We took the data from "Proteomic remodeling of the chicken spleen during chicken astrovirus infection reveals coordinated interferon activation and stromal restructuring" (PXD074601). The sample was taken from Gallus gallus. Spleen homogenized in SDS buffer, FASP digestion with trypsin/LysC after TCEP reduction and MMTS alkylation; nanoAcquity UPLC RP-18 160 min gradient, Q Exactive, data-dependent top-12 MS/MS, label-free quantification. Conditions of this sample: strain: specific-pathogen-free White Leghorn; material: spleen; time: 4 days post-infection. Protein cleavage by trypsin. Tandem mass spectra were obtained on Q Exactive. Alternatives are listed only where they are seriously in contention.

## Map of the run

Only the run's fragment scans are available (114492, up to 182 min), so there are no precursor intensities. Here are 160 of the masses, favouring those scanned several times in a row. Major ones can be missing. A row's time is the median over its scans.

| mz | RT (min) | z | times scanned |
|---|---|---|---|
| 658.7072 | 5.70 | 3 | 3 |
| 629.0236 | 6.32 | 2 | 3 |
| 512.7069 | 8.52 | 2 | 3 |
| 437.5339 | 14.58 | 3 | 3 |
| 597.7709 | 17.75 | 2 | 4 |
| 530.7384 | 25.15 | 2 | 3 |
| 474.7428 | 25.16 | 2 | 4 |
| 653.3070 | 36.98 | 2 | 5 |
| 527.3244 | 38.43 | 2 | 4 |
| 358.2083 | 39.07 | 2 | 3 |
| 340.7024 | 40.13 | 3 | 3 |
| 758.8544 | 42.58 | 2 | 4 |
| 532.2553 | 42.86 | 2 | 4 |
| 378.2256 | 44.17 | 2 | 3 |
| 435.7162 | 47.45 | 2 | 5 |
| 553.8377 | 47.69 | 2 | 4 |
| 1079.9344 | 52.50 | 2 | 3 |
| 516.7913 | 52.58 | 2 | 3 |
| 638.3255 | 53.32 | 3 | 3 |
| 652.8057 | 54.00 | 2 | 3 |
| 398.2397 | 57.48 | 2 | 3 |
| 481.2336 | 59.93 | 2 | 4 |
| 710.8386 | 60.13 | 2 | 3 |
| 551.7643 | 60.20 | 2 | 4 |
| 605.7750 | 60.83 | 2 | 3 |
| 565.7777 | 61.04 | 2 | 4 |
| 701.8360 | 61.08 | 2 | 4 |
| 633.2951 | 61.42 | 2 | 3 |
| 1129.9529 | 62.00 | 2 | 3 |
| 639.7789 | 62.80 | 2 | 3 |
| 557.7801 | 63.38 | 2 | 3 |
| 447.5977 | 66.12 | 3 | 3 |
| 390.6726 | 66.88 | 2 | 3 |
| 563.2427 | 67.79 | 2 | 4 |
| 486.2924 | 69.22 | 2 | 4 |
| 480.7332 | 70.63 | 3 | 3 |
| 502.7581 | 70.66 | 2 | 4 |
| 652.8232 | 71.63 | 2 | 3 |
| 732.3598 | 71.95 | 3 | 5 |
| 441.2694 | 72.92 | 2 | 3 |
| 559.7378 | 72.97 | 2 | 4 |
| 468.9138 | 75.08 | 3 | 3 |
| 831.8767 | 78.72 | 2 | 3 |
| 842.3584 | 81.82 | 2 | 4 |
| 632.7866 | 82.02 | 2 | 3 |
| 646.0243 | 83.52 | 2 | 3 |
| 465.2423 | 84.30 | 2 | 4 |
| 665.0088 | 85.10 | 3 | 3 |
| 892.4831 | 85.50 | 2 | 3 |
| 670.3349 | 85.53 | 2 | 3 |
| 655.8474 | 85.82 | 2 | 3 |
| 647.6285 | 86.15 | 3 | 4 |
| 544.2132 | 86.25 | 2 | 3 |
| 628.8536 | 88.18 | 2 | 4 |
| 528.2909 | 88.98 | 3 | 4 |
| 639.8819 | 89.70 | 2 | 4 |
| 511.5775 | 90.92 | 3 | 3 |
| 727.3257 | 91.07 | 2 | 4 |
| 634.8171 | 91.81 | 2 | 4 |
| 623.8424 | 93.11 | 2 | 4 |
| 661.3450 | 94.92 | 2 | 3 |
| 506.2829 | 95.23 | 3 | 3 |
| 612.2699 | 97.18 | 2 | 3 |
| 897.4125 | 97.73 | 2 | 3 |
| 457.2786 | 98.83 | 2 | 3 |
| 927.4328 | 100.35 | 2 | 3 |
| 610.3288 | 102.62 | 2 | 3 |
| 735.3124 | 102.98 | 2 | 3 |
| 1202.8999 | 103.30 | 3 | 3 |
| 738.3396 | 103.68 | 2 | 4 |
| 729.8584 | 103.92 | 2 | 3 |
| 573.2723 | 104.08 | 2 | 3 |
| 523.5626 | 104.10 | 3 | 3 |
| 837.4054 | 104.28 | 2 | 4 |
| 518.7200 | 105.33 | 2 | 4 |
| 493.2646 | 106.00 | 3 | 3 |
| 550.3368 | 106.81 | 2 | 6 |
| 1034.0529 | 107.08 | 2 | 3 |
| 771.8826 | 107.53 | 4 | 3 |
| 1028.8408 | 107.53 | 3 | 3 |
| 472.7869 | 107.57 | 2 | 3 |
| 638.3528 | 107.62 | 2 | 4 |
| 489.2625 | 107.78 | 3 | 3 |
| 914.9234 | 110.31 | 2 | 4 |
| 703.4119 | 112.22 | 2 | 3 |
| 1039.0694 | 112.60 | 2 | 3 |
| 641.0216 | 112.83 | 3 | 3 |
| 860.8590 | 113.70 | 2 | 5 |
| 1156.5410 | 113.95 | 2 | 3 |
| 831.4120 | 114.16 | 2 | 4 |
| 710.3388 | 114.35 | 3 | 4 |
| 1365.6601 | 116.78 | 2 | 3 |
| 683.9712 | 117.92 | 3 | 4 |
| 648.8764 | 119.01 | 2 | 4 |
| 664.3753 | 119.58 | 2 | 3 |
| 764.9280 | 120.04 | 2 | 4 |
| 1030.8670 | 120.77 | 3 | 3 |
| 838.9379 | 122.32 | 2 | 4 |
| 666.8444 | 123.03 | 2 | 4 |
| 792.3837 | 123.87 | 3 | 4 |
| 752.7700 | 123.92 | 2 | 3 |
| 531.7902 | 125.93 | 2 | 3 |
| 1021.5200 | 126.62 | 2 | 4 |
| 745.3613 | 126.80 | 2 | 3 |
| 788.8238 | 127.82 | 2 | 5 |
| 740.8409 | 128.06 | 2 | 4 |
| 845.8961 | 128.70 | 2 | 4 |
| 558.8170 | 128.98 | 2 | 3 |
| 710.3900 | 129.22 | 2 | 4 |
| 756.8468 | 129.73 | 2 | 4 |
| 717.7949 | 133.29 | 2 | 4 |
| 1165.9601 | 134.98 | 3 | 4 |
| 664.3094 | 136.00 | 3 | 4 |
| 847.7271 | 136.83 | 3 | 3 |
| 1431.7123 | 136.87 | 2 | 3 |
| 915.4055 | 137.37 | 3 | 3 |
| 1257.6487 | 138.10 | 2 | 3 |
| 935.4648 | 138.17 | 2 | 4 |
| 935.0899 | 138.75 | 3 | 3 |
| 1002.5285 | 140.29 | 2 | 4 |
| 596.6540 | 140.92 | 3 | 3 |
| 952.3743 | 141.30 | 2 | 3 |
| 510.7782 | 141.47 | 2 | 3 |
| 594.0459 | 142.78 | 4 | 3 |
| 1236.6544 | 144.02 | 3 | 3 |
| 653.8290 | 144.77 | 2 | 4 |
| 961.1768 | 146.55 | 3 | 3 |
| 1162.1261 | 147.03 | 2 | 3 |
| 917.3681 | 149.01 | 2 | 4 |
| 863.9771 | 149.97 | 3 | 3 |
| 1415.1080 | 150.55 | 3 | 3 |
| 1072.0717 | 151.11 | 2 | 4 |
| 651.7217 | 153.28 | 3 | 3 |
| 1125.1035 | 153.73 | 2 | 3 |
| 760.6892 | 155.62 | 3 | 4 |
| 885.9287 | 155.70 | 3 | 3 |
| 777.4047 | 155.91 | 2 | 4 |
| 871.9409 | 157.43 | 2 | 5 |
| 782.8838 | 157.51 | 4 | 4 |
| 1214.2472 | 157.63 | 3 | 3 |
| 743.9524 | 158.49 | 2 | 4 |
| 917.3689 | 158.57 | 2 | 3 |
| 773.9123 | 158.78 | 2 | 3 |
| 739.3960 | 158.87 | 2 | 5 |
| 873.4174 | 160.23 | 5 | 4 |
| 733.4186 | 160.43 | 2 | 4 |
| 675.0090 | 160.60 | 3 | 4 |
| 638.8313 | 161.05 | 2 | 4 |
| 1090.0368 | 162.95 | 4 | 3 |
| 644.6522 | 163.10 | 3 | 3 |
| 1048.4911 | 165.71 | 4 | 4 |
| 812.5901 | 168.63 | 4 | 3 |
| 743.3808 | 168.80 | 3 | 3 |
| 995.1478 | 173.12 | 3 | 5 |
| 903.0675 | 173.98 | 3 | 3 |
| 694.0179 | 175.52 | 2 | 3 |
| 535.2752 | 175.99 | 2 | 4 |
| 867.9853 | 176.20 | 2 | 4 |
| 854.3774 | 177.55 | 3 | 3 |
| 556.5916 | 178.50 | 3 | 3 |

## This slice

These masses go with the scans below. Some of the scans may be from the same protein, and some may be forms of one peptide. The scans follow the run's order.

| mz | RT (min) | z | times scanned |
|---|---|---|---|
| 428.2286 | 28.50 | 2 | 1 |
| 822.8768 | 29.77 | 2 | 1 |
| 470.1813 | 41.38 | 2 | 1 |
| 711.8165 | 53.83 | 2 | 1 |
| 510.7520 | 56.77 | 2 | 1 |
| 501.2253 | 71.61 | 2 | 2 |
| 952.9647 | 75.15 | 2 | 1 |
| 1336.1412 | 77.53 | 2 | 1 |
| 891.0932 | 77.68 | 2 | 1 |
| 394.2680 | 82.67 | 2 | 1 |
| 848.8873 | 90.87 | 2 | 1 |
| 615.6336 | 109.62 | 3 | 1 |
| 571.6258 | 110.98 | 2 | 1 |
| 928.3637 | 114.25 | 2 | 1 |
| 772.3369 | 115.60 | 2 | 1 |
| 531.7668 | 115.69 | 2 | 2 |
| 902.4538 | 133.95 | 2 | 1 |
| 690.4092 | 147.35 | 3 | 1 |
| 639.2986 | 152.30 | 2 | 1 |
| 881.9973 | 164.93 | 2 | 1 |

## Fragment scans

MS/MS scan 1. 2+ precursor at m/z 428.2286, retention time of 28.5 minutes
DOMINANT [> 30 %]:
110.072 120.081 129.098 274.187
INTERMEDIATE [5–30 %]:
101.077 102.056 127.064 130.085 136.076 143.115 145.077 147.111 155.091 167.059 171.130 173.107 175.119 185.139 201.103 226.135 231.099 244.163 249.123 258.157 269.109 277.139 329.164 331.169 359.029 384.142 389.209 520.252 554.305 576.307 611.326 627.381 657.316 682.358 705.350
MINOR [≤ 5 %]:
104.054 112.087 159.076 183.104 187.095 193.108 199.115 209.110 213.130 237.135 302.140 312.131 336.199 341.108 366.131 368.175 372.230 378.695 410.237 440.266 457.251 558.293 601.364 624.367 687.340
Best candidate: VVHMDVR [0.99]
Assigned peaks: 104.054 -> imm M, 110.072 -> imm H, 112.087 -> imm R-NH3, 175.119 -> y1, 274.187 -> y2, 329.164 -> y5^2, 336.199 -> b3, 368.175 -> internal VHM, 378.695 -> y6^2, 389.209 -> y3, 520.252 -> y4, 657.316 -> y5

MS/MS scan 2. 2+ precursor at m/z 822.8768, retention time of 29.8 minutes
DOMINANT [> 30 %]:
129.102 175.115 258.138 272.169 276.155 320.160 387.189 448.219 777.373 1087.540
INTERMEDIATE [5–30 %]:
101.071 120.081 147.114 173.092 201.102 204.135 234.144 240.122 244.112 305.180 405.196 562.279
Best candidate: AEQDNPGGVGSAGAETGK [0.90]
Assigned peaks: 101.071 -> imm Q, 129.102 -> y1-H2O, 147.114 -> y1, 173.092 -> a2, 204.135 -> y2, 305.180 -> y3, 562.279 -> y6, 777.373 -> y9, 1087.540 -> y13

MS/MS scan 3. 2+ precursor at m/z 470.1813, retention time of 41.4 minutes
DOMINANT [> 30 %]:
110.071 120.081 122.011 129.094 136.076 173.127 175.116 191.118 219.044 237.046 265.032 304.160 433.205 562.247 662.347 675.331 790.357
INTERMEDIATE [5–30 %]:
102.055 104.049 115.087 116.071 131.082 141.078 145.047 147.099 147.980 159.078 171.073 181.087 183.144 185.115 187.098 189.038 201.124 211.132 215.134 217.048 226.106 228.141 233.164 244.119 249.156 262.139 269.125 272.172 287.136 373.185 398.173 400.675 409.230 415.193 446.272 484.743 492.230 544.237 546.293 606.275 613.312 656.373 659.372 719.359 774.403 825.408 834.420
Best candidate: C[Methylthio]DLEEER [0.99]
Assigned peaks: 102.055 -> imm E, 122.011 -> a1, 265.032 -> b2, 287.136 -> y2-NH3, 304.160 -> y2, 415.193 -> y3-H2O, 433.205 -> y3, 544.237 -> y4-H2O, 562.247 -> y4, 675.331 -> y5, 790.357 -> y6

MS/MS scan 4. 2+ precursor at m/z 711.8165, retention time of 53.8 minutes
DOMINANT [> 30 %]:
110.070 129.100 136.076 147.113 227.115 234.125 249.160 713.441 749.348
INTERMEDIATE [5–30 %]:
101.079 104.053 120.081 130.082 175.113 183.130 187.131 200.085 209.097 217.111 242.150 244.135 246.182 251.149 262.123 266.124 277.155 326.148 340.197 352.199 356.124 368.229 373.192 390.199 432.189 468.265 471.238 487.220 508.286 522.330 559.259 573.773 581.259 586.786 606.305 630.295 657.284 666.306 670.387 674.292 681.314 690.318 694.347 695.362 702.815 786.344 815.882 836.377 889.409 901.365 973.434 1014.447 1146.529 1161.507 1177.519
Best candidate: NFSTHSPFDENK [0.99]
Assigned peaks: 110.070 -> imm H, 120.081 -> imm F, 147.113 -> y1, 234.125 -> a2, 262.123 -> b2, 326.148 -> internal STH, 390.199 -> y3, 432.189 -> b4-H2O, 487.220 -> y8^2, 581.259 -> y10^2, 674.292 -> b6, 702.815 -> prec-H2O^2, 749.348 -> y6, 836.377 -> y7, 973.434 -> y8, 1161.507 -> y10

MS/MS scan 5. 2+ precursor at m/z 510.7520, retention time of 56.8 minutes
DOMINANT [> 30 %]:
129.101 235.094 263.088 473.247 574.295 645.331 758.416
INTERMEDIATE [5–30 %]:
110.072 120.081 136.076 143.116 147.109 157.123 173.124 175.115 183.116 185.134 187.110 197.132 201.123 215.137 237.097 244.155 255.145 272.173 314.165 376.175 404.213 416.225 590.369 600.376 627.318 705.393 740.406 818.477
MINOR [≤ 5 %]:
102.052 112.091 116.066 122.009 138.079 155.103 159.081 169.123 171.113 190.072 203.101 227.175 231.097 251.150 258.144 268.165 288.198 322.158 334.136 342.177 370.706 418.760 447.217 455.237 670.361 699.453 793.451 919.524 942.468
Best candidate: C[Methylthio]LIATGGSPR [0.99]
Assigned peaks: 122.009 -> a1, 227.175 -> internal LI, 235.094 -> a2, 255.145 -> y2-NH3, 263.088 -> b2, 272.173 -> y2, 314.165 -> y7-H2O^2, 342.177 -> y3-NH3, 370.706 -> y8-H2O^2, 376.175 -> b3, 416.225 -> y4, 455.237 -> y5-H2O, 473.247 -> y5, 574.295 -> y6, 627.318 -> y7-H2O, 645.331 -> y7, 740.406 -> y8-H2O, 758.416 -> y8

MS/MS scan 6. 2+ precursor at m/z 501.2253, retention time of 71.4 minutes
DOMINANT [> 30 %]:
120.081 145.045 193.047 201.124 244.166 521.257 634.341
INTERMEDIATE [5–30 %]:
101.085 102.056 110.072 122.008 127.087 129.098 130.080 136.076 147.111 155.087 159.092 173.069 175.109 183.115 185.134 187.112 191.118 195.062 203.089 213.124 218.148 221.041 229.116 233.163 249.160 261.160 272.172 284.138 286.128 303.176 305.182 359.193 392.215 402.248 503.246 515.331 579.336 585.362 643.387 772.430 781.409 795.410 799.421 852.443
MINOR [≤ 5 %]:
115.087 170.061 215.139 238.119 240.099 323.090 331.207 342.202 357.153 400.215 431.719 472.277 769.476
Best candidate: C[Methylthio]AFLESSAK [0.99]
Assigned peaks: 102.056 -> imm E, 120.081 -> imm F, 122.008 -> a1, 147.111 -> y1, 193.047 -> a2, 201.124 -> y2-NH3, 218.148 -> y2, 221.041 -> b2, 233.163 -> internal FL-CO, 261.160 -> internal FL, 305.182 -> y3, 392.215 -> y4, 503.246 -> y5-H2O, 521.257 -> y5, 634.341 -> y6, 781.409 -> y7, 852.443 -> y8

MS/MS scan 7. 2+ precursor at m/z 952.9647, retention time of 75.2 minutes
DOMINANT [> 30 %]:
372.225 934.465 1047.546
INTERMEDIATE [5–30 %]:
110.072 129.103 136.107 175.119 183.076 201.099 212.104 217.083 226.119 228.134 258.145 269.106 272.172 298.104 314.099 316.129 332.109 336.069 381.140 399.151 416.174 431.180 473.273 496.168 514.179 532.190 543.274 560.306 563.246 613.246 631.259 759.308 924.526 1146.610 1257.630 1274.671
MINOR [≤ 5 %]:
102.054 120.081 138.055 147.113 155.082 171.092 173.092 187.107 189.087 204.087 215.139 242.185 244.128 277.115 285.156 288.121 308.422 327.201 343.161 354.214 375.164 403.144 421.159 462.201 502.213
Best candidate: EADTDVQVLPNYSTPQK [0.99]
Assigned peaks: 102.054 -> a1, 129.103 -> y1-H2O, 147.113 -> y1, 173.092 -> a2, 183.076 -> b2-H2O, 189.087 -> internal ST, 212.104 -> internal PN, 217.083 -> internal DT, 226.119 -> internal PQ, 228.134 -> internal VQ, 258.145 -> y2-NH3, 288.121 -> a3, 298.104 -> b3-H2O, 314.099 -> internal DTD-H2O, 327.201 -> internal VQV, 332.109 -> internal DTD, 343.161 -> internal DVQ, 354.214 -> y3-H2O, 372.225 -> y3, 375.164 -> internal PNY, 399.151 -> b4-H2O, 403.144 -> internal ADTD, 431.180 -> internal DTDV, 462.201 -> internal PNYS, 473.273 -> y4, 514.179 -> b5-H2O, 532.190 -> b5, 543.274 -> y5-NH3, 560.306 -> y5, 563.246 -> internal PNYST, 613.246 -> b6-H2O, 631.259 -> b6, 934.465 -> y8, 1047.546 -> y9, 1146.610 -> y10, 1274.671 -> y11

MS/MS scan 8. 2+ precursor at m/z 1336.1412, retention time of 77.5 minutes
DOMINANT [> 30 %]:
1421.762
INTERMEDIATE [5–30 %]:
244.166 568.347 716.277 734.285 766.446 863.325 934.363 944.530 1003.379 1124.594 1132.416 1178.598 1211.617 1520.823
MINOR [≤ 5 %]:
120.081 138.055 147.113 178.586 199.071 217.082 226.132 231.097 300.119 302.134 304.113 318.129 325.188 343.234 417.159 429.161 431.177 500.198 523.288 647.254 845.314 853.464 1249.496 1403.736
Best candidate: SESETEAEASEVPISPSSSPTPQVPK with an M+1 precursor [0.99]
Assigned peaks: 147.113 -> y1, 199.071 -> b2-H2O, 217.082 -> b2, 231.097 -> internal ET, 244.166 -> y2, 300.119 -> internal SET-H2O, 302.134 -> internal TEA, 304.113 -> b3, 318.129 -> internal SET, 325.188 -> internal PQV, 343.234 -> y3, 417.159 -> internal EASE, 431.177 -> internal ETEA, 523.288 -> internal PTPQV, 568.347 -> y5, 716.277 -> b7-H2O, 734.285 -> b7, 766.446 -> y7, 845.314 -> b8-H2O, 863.325 -> b8, 934.363 -> b9, 1003.379 -> b10-H2O, 1124.594 -> y11, 1132.416 -> b11-H2O, 1211.617 -> y12, 1249.496 -> b12, 1403.736 -> y14-H2O, 1421.762 -> y14, 1520.823 -> y15

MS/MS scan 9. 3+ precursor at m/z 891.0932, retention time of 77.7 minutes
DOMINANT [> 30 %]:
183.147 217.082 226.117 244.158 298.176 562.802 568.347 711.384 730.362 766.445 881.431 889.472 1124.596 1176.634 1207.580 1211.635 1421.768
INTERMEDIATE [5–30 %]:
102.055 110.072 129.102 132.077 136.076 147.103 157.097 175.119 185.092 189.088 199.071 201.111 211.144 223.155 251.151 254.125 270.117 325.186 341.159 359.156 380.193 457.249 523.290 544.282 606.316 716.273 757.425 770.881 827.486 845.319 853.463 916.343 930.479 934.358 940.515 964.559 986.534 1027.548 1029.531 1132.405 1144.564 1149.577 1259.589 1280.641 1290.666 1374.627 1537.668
Best candidate: SESETEAEASEVPISPSSSPTPQVPK with an M+1 precursor [0.90]
Assigned peaks: 102.055 -> imm E, 129.102 -> y1-H2O, 189.088 -> a2, 199.071 -> b2-H2O, 217.082 -> b2, 298.176 -> internal PIS, 325.186 -> internal PQV, 359.156 -> internal AEAS, 523.290 -> internal PTPQV, 562.802 -> y11^2, 568.347 -> y5, 606.316 -> y12^2, 711.384 -> y14^2, 716.273 -> b7-H2O, 766.445 -> y7, 845.319 -> b8-H2O, 916.343 -> b9-H2O, 934.358 -> b9, 940.515 -> y9, 1027.548 -> y10, 1124.596 -> y11, 1211.635 -> y12, 1421.768 -> y14

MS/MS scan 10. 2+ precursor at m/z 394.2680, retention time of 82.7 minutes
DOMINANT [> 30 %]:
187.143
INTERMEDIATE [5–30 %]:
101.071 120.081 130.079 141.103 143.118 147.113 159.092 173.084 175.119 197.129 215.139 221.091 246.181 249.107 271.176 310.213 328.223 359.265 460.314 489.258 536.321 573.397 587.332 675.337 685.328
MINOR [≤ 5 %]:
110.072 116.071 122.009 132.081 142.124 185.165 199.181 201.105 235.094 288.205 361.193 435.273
Best candidate: TLLSLLK [0.40] or LTLTVIK [0.20] or other [0.40]
Assigned peaks (best match): 147.113 -> y1, 187.143 -> a2, 197.129 -> b2-H2O, 215.139 -> b2, 310.213 -> b3-H2O, 328.223 -> b3, 460.314 -> y4, 573.397 -> y5

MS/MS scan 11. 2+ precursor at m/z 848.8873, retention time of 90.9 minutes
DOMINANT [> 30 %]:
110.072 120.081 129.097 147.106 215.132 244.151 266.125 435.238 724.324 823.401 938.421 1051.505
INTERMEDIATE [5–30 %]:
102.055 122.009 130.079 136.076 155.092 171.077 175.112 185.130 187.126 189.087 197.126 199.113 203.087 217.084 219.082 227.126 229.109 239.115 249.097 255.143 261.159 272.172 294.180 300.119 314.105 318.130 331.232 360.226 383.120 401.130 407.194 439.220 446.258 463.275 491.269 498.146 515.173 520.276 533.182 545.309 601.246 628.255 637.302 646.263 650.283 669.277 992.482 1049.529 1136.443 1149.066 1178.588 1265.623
Best candidate: ESDSNILDVSSDYPR [0.99]
Assigned peaks: 102.055 -> a1, 136.076 -> imm Y, 189.087 -> a2, 217.084 -> b2, 255.143 -> y2-NH3, 272.172 -> y2, 401.130 -> b4-H2O, 435.238 -> y3, 515.173 -> b5-H2O, 533.182 -> b5, 628.255 -> b6-H2O, 637.302 -> y5, 646.263 -> b6, 724.324 -> y6, 823.401 -> y7, 938.421 -> y8, 1051.505 -> y9

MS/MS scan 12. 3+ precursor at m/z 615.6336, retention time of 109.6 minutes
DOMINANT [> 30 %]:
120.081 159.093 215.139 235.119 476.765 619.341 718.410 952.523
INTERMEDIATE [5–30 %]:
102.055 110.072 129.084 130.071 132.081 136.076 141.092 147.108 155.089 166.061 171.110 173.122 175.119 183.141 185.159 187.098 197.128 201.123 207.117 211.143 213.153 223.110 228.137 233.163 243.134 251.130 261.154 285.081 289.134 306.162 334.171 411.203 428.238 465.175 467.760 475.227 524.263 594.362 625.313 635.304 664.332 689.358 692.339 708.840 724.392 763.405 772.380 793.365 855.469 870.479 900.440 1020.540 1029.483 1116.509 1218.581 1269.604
Best candidate: ELWFSDDPHVTETLR [0.99]
Assigned peaks: 102.055 -> a1, 110.072 -> imm H, 120.081 -> imm F, 159.093 -> imm W, 175.119 -> y1, 201.123 -> internal VT, 215.139 -> a2, 235.119 -> internal PH, 243.134 -> b2, 411.203 -> b3-H2O, 428.238 -> y7^2, 465.175 -> internal DDPH, 467.760 -> y8-H2O^2, 476.765 -> y8^2, 619.341 -> y5, 635.304 -> y11^2, 708.840 -> y12^2, 718.410 -> y6, 793.365 -> y13-NH3^2, 855.469 -> y7, 952.523 -> y8, 1269.604 -> y11

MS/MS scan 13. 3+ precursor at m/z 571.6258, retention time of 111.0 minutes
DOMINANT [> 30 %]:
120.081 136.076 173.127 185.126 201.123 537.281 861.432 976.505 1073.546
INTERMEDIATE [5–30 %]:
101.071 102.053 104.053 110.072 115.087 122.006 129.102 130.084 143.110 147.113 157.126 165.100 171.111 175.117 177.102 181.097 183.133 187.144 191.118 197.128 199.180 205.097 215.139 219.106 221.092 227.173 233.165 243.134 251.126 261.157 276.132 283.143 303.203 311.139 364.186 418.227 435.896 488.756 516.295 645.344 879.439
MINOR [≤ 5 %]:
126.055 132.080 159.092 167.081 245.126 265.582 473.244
Best candidate: SIYFQPPSFYVHAR with an M+1 precursor [0.99]
Assigned peaks: 101.071 -> imm Q, 110.072 -> imm H, 120.081 -> imm F, 136.076 -> imm Y, 173.127 -> a2, 175.117 -> y1, 201.123 -> b2, 276.132 -> internal FQ, 283.143 -> internal YF-CO, 311.139 -> internal YF, 364.186 -> b3, 488.756 -> y8^2, 537.281 -> y9^2, 645.344 -> y5, 861.432 -> y7-H2O, 879.439 -> y7, 976.505 -> y8, 1073.546 -> y9

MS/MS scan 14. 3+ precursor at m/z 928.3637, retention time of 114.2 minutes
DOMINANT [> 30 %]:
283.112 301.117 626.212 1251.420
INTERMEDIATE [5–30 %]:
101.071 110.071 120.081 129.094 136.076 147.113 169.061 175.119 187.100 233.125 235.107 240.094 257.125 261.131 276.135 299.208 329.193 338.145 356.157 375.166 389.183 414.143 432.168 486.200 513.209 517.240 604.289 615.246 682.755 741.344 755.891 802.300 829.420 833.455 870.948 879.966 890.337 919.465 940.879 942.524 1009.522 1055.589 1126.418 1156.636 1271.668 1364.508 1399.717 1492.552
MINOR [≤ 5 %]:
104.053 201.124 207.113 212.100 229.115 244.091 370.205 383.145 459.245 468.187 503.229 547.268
Best candidate: EGNMVEENPYQQLPC[Methylthio]DC[Methylthio]HGSMPGR [0.90]
Assigned peaks: 101.071 -> imm Q, 104.053 -> imm M, 110.071 -> imm H, 136.076 -> imm Y, 169.061 -> b2-H2O, 175.119 -> y1, 244.091 -> internal EN, 257.125 -> internal QQ, 301.117 -> b3, 329.193 -> y3, 370.205 -> internal QQL, 375.166 -> internal NPY, 389.183 -> internal PYQ, 414.143 -> b4-H2O, 513.209 -> b5-H2O, 517.240 -> internal PYQQ, 547.268 -> y5, 604.289 -> y6, 626.212 -> y11^2, 682.755 -> y12^2, 741.344 -> y7, 802.300 -> y14-NH3^2, 890.337 -> y8, 940.879 -> y16^2, 1251.420 -> y11, 1364.508 -> y12, 1492.552 -> y13

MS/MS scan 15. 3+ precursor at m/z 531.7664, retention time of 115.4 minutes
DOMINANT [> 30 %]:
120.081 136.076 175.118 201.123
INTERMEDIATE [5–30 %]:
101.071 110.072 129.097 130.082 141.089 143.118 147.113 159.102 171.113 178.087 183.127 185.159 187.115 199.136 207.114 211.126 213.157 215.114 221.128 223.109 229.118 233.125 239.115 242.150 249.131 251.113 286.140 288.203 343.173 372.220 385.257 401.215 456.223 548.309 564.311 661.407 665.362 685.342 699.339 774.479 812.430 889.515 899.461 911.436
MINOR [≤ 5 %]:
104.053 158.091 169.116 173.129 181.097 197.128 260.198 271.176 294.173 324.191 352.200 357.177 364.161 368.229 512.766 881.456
Best candidate: no reliable match

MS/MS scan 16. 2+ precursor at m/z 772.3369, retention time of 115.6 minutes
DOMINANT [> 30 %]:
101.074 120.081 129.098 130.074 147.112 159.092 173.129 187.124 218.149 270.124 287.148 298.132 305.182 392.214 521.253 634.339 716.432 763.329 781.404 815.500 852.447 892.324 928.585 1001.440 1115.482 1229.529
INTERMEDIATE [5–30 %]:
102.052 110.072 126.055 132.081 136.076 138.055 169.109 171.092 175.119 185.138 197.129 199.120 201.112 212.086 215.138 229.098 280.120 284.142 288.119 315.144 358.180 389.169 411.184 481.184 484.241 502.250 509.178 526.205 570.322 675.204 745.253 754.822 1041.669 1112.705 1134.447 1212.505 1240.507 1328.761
Against scan 6, the neutral mass is about 542.22 Da heavier. The peaks in common include scan 6's y1, y2, y3, y4, y5, y6, y7 and y8.
Best candidate: QWNNC[Methylthio]AFLESSAK [0.99]
Assigned peaks: 120.081 -> imm F, 147.112 -> y1, 159.092 -> imm W, 218.149 -> y2, 287.148 -> a2, 305.182 -> y3, 315.144 -> b2, 392.214 -> y4, 411.184 -> b3-H2O, 521.253 -> y5, 526.205 -> b4-NH3, 634.339 -> y6, 675.204 -> b5-NH3, 745.253 -> b6-H2O, 763.329 -> prec-H2O^2, 781.404 -> y7, 852.447 -> y8, 892.324 -> b7-H2O, 1001.440 -> y9, 1115.482 -> y10, 1134.447 -> b9-H2O, 1212.505 -> y11-NH3, 1229.529 -> y11

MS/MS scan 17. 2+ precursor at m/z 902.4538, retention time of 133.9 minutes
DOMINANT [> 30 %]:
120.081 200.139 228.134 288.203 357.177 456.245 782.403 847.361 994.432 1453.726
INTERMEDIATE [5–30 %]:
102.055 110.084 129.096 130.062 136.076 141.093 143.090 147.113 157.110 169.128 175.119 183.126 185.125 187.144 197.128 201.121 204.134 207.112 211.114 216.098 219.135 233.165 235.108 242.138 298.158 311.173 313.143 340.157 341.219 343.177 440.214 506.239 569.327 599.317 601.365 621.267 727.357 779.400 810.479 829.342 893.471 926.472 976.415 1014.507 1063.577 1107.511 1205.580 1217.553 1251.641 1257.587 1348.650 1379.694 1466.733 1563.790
Best candidate: NLEVIQLFPEN[Deamidated]GNMGK [0.98]
Assigned peaks: 102.055 -> imm E, 120.081 -> imm F, 147.113 -> y1, 200.139 -> a2, 204.134 -> y2, 228.134 -> b2, 341.219 -> internal VIQ, 357.177 -> b3, 456.245 -> b4, 506.239 -> y5, 569.327 -> b5, 621.267 -> y6, 810.479 -> b7, 829.342 -> y8-H2O, 847.361 -> y8, 976.415 -> y9-H2O, 994.432 -> y9, 1107.511 -> y10, 1217.553 -> y11-H2O, 1348.650 -> y12

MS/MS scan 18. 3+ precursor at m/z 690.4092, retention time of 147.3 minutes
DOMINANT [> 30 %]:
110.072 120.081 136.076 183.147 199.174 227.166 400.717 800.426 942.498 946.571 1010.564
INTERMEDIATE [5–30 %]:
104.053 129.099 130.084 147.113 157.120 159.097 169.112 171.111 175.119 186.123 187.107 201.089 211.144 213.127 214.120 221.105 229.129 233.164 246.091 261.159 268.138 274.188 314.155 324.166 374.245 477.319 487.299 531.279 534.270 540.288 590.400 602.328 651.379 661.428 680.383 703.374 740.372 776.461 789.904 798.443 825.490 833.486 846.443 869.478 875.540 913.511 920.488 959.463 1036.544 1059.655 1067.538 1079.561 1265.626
Best candidate: LLLHLADVALPLPTDAGAIR [0.99]
Assigned peaks: 110.072 -> imm H, 175.119 -> y1, 400.717 -> y8^2, 477.319 -> b4, 487.299 -> y5, 590.400 -> b5, 602.328 -> y6, 703.374 -> y7, 776.461 -> b7, 800.426 -> y8, 875.540 -> b8, 913.511 -> y9, 946.571 -> b9, 1010.564 -> y10, 1059.655 -> b10

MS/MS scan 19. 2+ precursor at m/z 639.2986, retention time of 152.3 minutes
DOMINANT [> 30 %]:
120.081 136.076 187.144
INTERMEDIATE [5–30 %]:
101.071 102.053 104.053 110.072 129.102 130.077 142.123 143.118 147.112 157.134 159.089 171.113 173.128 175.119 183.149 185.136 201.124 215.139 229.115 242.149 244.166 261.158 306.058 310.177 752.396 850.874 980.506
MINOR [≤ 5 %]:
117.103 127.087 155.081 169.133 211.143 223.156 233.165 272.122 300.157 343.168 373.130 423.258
Best candidate: none found

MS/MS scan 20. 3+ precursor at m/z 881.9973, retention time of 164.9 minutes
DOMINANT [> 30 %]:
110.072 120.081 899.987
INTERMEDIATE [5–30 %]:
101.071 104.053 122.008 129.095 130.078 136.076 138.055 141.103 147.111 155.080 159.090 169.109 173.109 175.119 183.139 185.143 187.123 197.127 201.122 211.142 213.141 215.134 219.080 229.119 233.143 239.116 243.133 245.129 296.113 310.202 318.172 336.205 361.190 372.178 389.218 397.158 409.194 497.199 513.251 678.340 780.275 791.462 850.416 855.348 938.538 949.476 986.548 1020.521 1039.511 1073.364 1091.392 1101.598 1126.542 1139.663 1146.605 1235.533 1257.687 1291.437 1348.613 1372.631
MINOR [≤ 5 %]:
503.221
Best candidate: HTDESLGDC[Methylthio]SFLNTC[Methylthio]FHMDTC[Methylthio]K with an M+2 precursor [0.90]
Assigned peaks: 104.053 -> imm M, 110.072 -> imm H, 120.081 -> imm F, 147.111 -> y1, 239.116 -> b2, 296.113 -> y2, 397.158 -> y3, 780.275 -> y6, 855.348 -> b8, 1073.364 -> b10-H2O, 1091.392 -> b10, 1291.437 -> y10

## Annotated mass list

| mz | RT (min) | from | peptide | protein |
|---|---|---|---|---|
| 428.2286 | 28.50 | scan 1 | VVHMDVR | AIFM1 |
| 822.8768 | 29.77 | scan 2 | AEQDNPGGVGSAGAETGK | METTL3 |
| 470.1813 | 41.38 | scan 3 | C[Methylthio]DLEEER | a variant or close relative of RAP1B |
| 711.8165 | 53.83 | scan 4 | NFSTHSPFDENK | TRMT1L |
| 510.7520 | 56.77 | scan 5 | C[Methylthio]LIATGGSPR | AIFM1 |
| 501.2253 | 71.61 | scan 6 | C[Methylthio]AFLESSAK | RAP1B |
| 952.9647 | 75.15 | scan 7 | EADTDVQVLPNYSTPQK | TRMT1L |
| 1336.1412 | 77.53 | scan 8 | SESETEAEASEVPISPSSSPTPQVPK with an M+1 precursor | AIFM1 |
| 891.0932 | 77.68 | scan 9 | SESETEAEASEVPISPSSSPTPQVPK with an M+1 precursor | AIFM1 |
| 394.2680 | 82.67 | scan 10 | TLLSLLK (only a guess) | - |
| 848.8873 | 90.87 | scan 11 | ESDSNILDVSSDYPR | TRMT1L |
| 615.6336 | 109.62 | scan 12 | ELWFSDDPHVTETLR | AIFM1 |
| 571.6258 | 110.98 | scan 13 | SIYFQPPSFYVHAR with an M+1 precursor | AIFM1 |
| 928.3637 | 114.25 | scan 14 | EGNMVEENPYQQLPC[Methylthio]DC[Methylthio]HGSMPGR | TRMT1L |
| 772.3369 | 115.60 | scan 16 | QWNNC[Methylthio]AFLESSAK | RAP1B |
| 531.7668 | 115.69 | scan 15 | unlabelled | - |
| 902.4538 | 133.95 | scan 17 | NLEVIQLFPEN[Deamidated]GNMGK | AIFM1 |
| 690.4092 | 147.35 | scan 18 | LLLHLADVALPLPTDAGAIR | METTL3 |
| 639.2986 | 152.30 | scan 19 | unlabelled | - |
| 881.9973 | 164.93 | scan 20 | HTDESLGDC[Methylthio]SFLNTC[Methylthio]FHMDTC[Methylthio]K with an M+2 precursor | METTL3 |

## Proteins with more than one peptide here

- Scans 1, 5, 8, 9, 12, 13 and 17: 6 peptides of Apoptosis-inducing factor 1, mitochondrial (AIFM1, A0A8V0YWM3). These scans cover residues 156-170, 180-193, 211-217, 234-243, 342-357 and 545-570 of its 628 residues.
- Scans 2, 18 and 20: 3 peptides of mRNA m(6)A methyltransferase (METTL3, A0A8V0XKP3). These scans cover residues 94-113, 186-203 and 301-322 of its 574 residues.
- Scans 3, 6 and 16: 3 peptides of Ras-related protein Rap-1b (RAP1B, Q5ZHX1) or of its close relatives.
- Scans 4, 7, 11 and 14: 4 peptides of tRNA (guanine(27)-N(2))-dimethyltransferase (TRMT1L, A0A8V0ZPD7). These scans cover residues 75-89, 226-242, 493-516 and 568-579 of its 747 residues.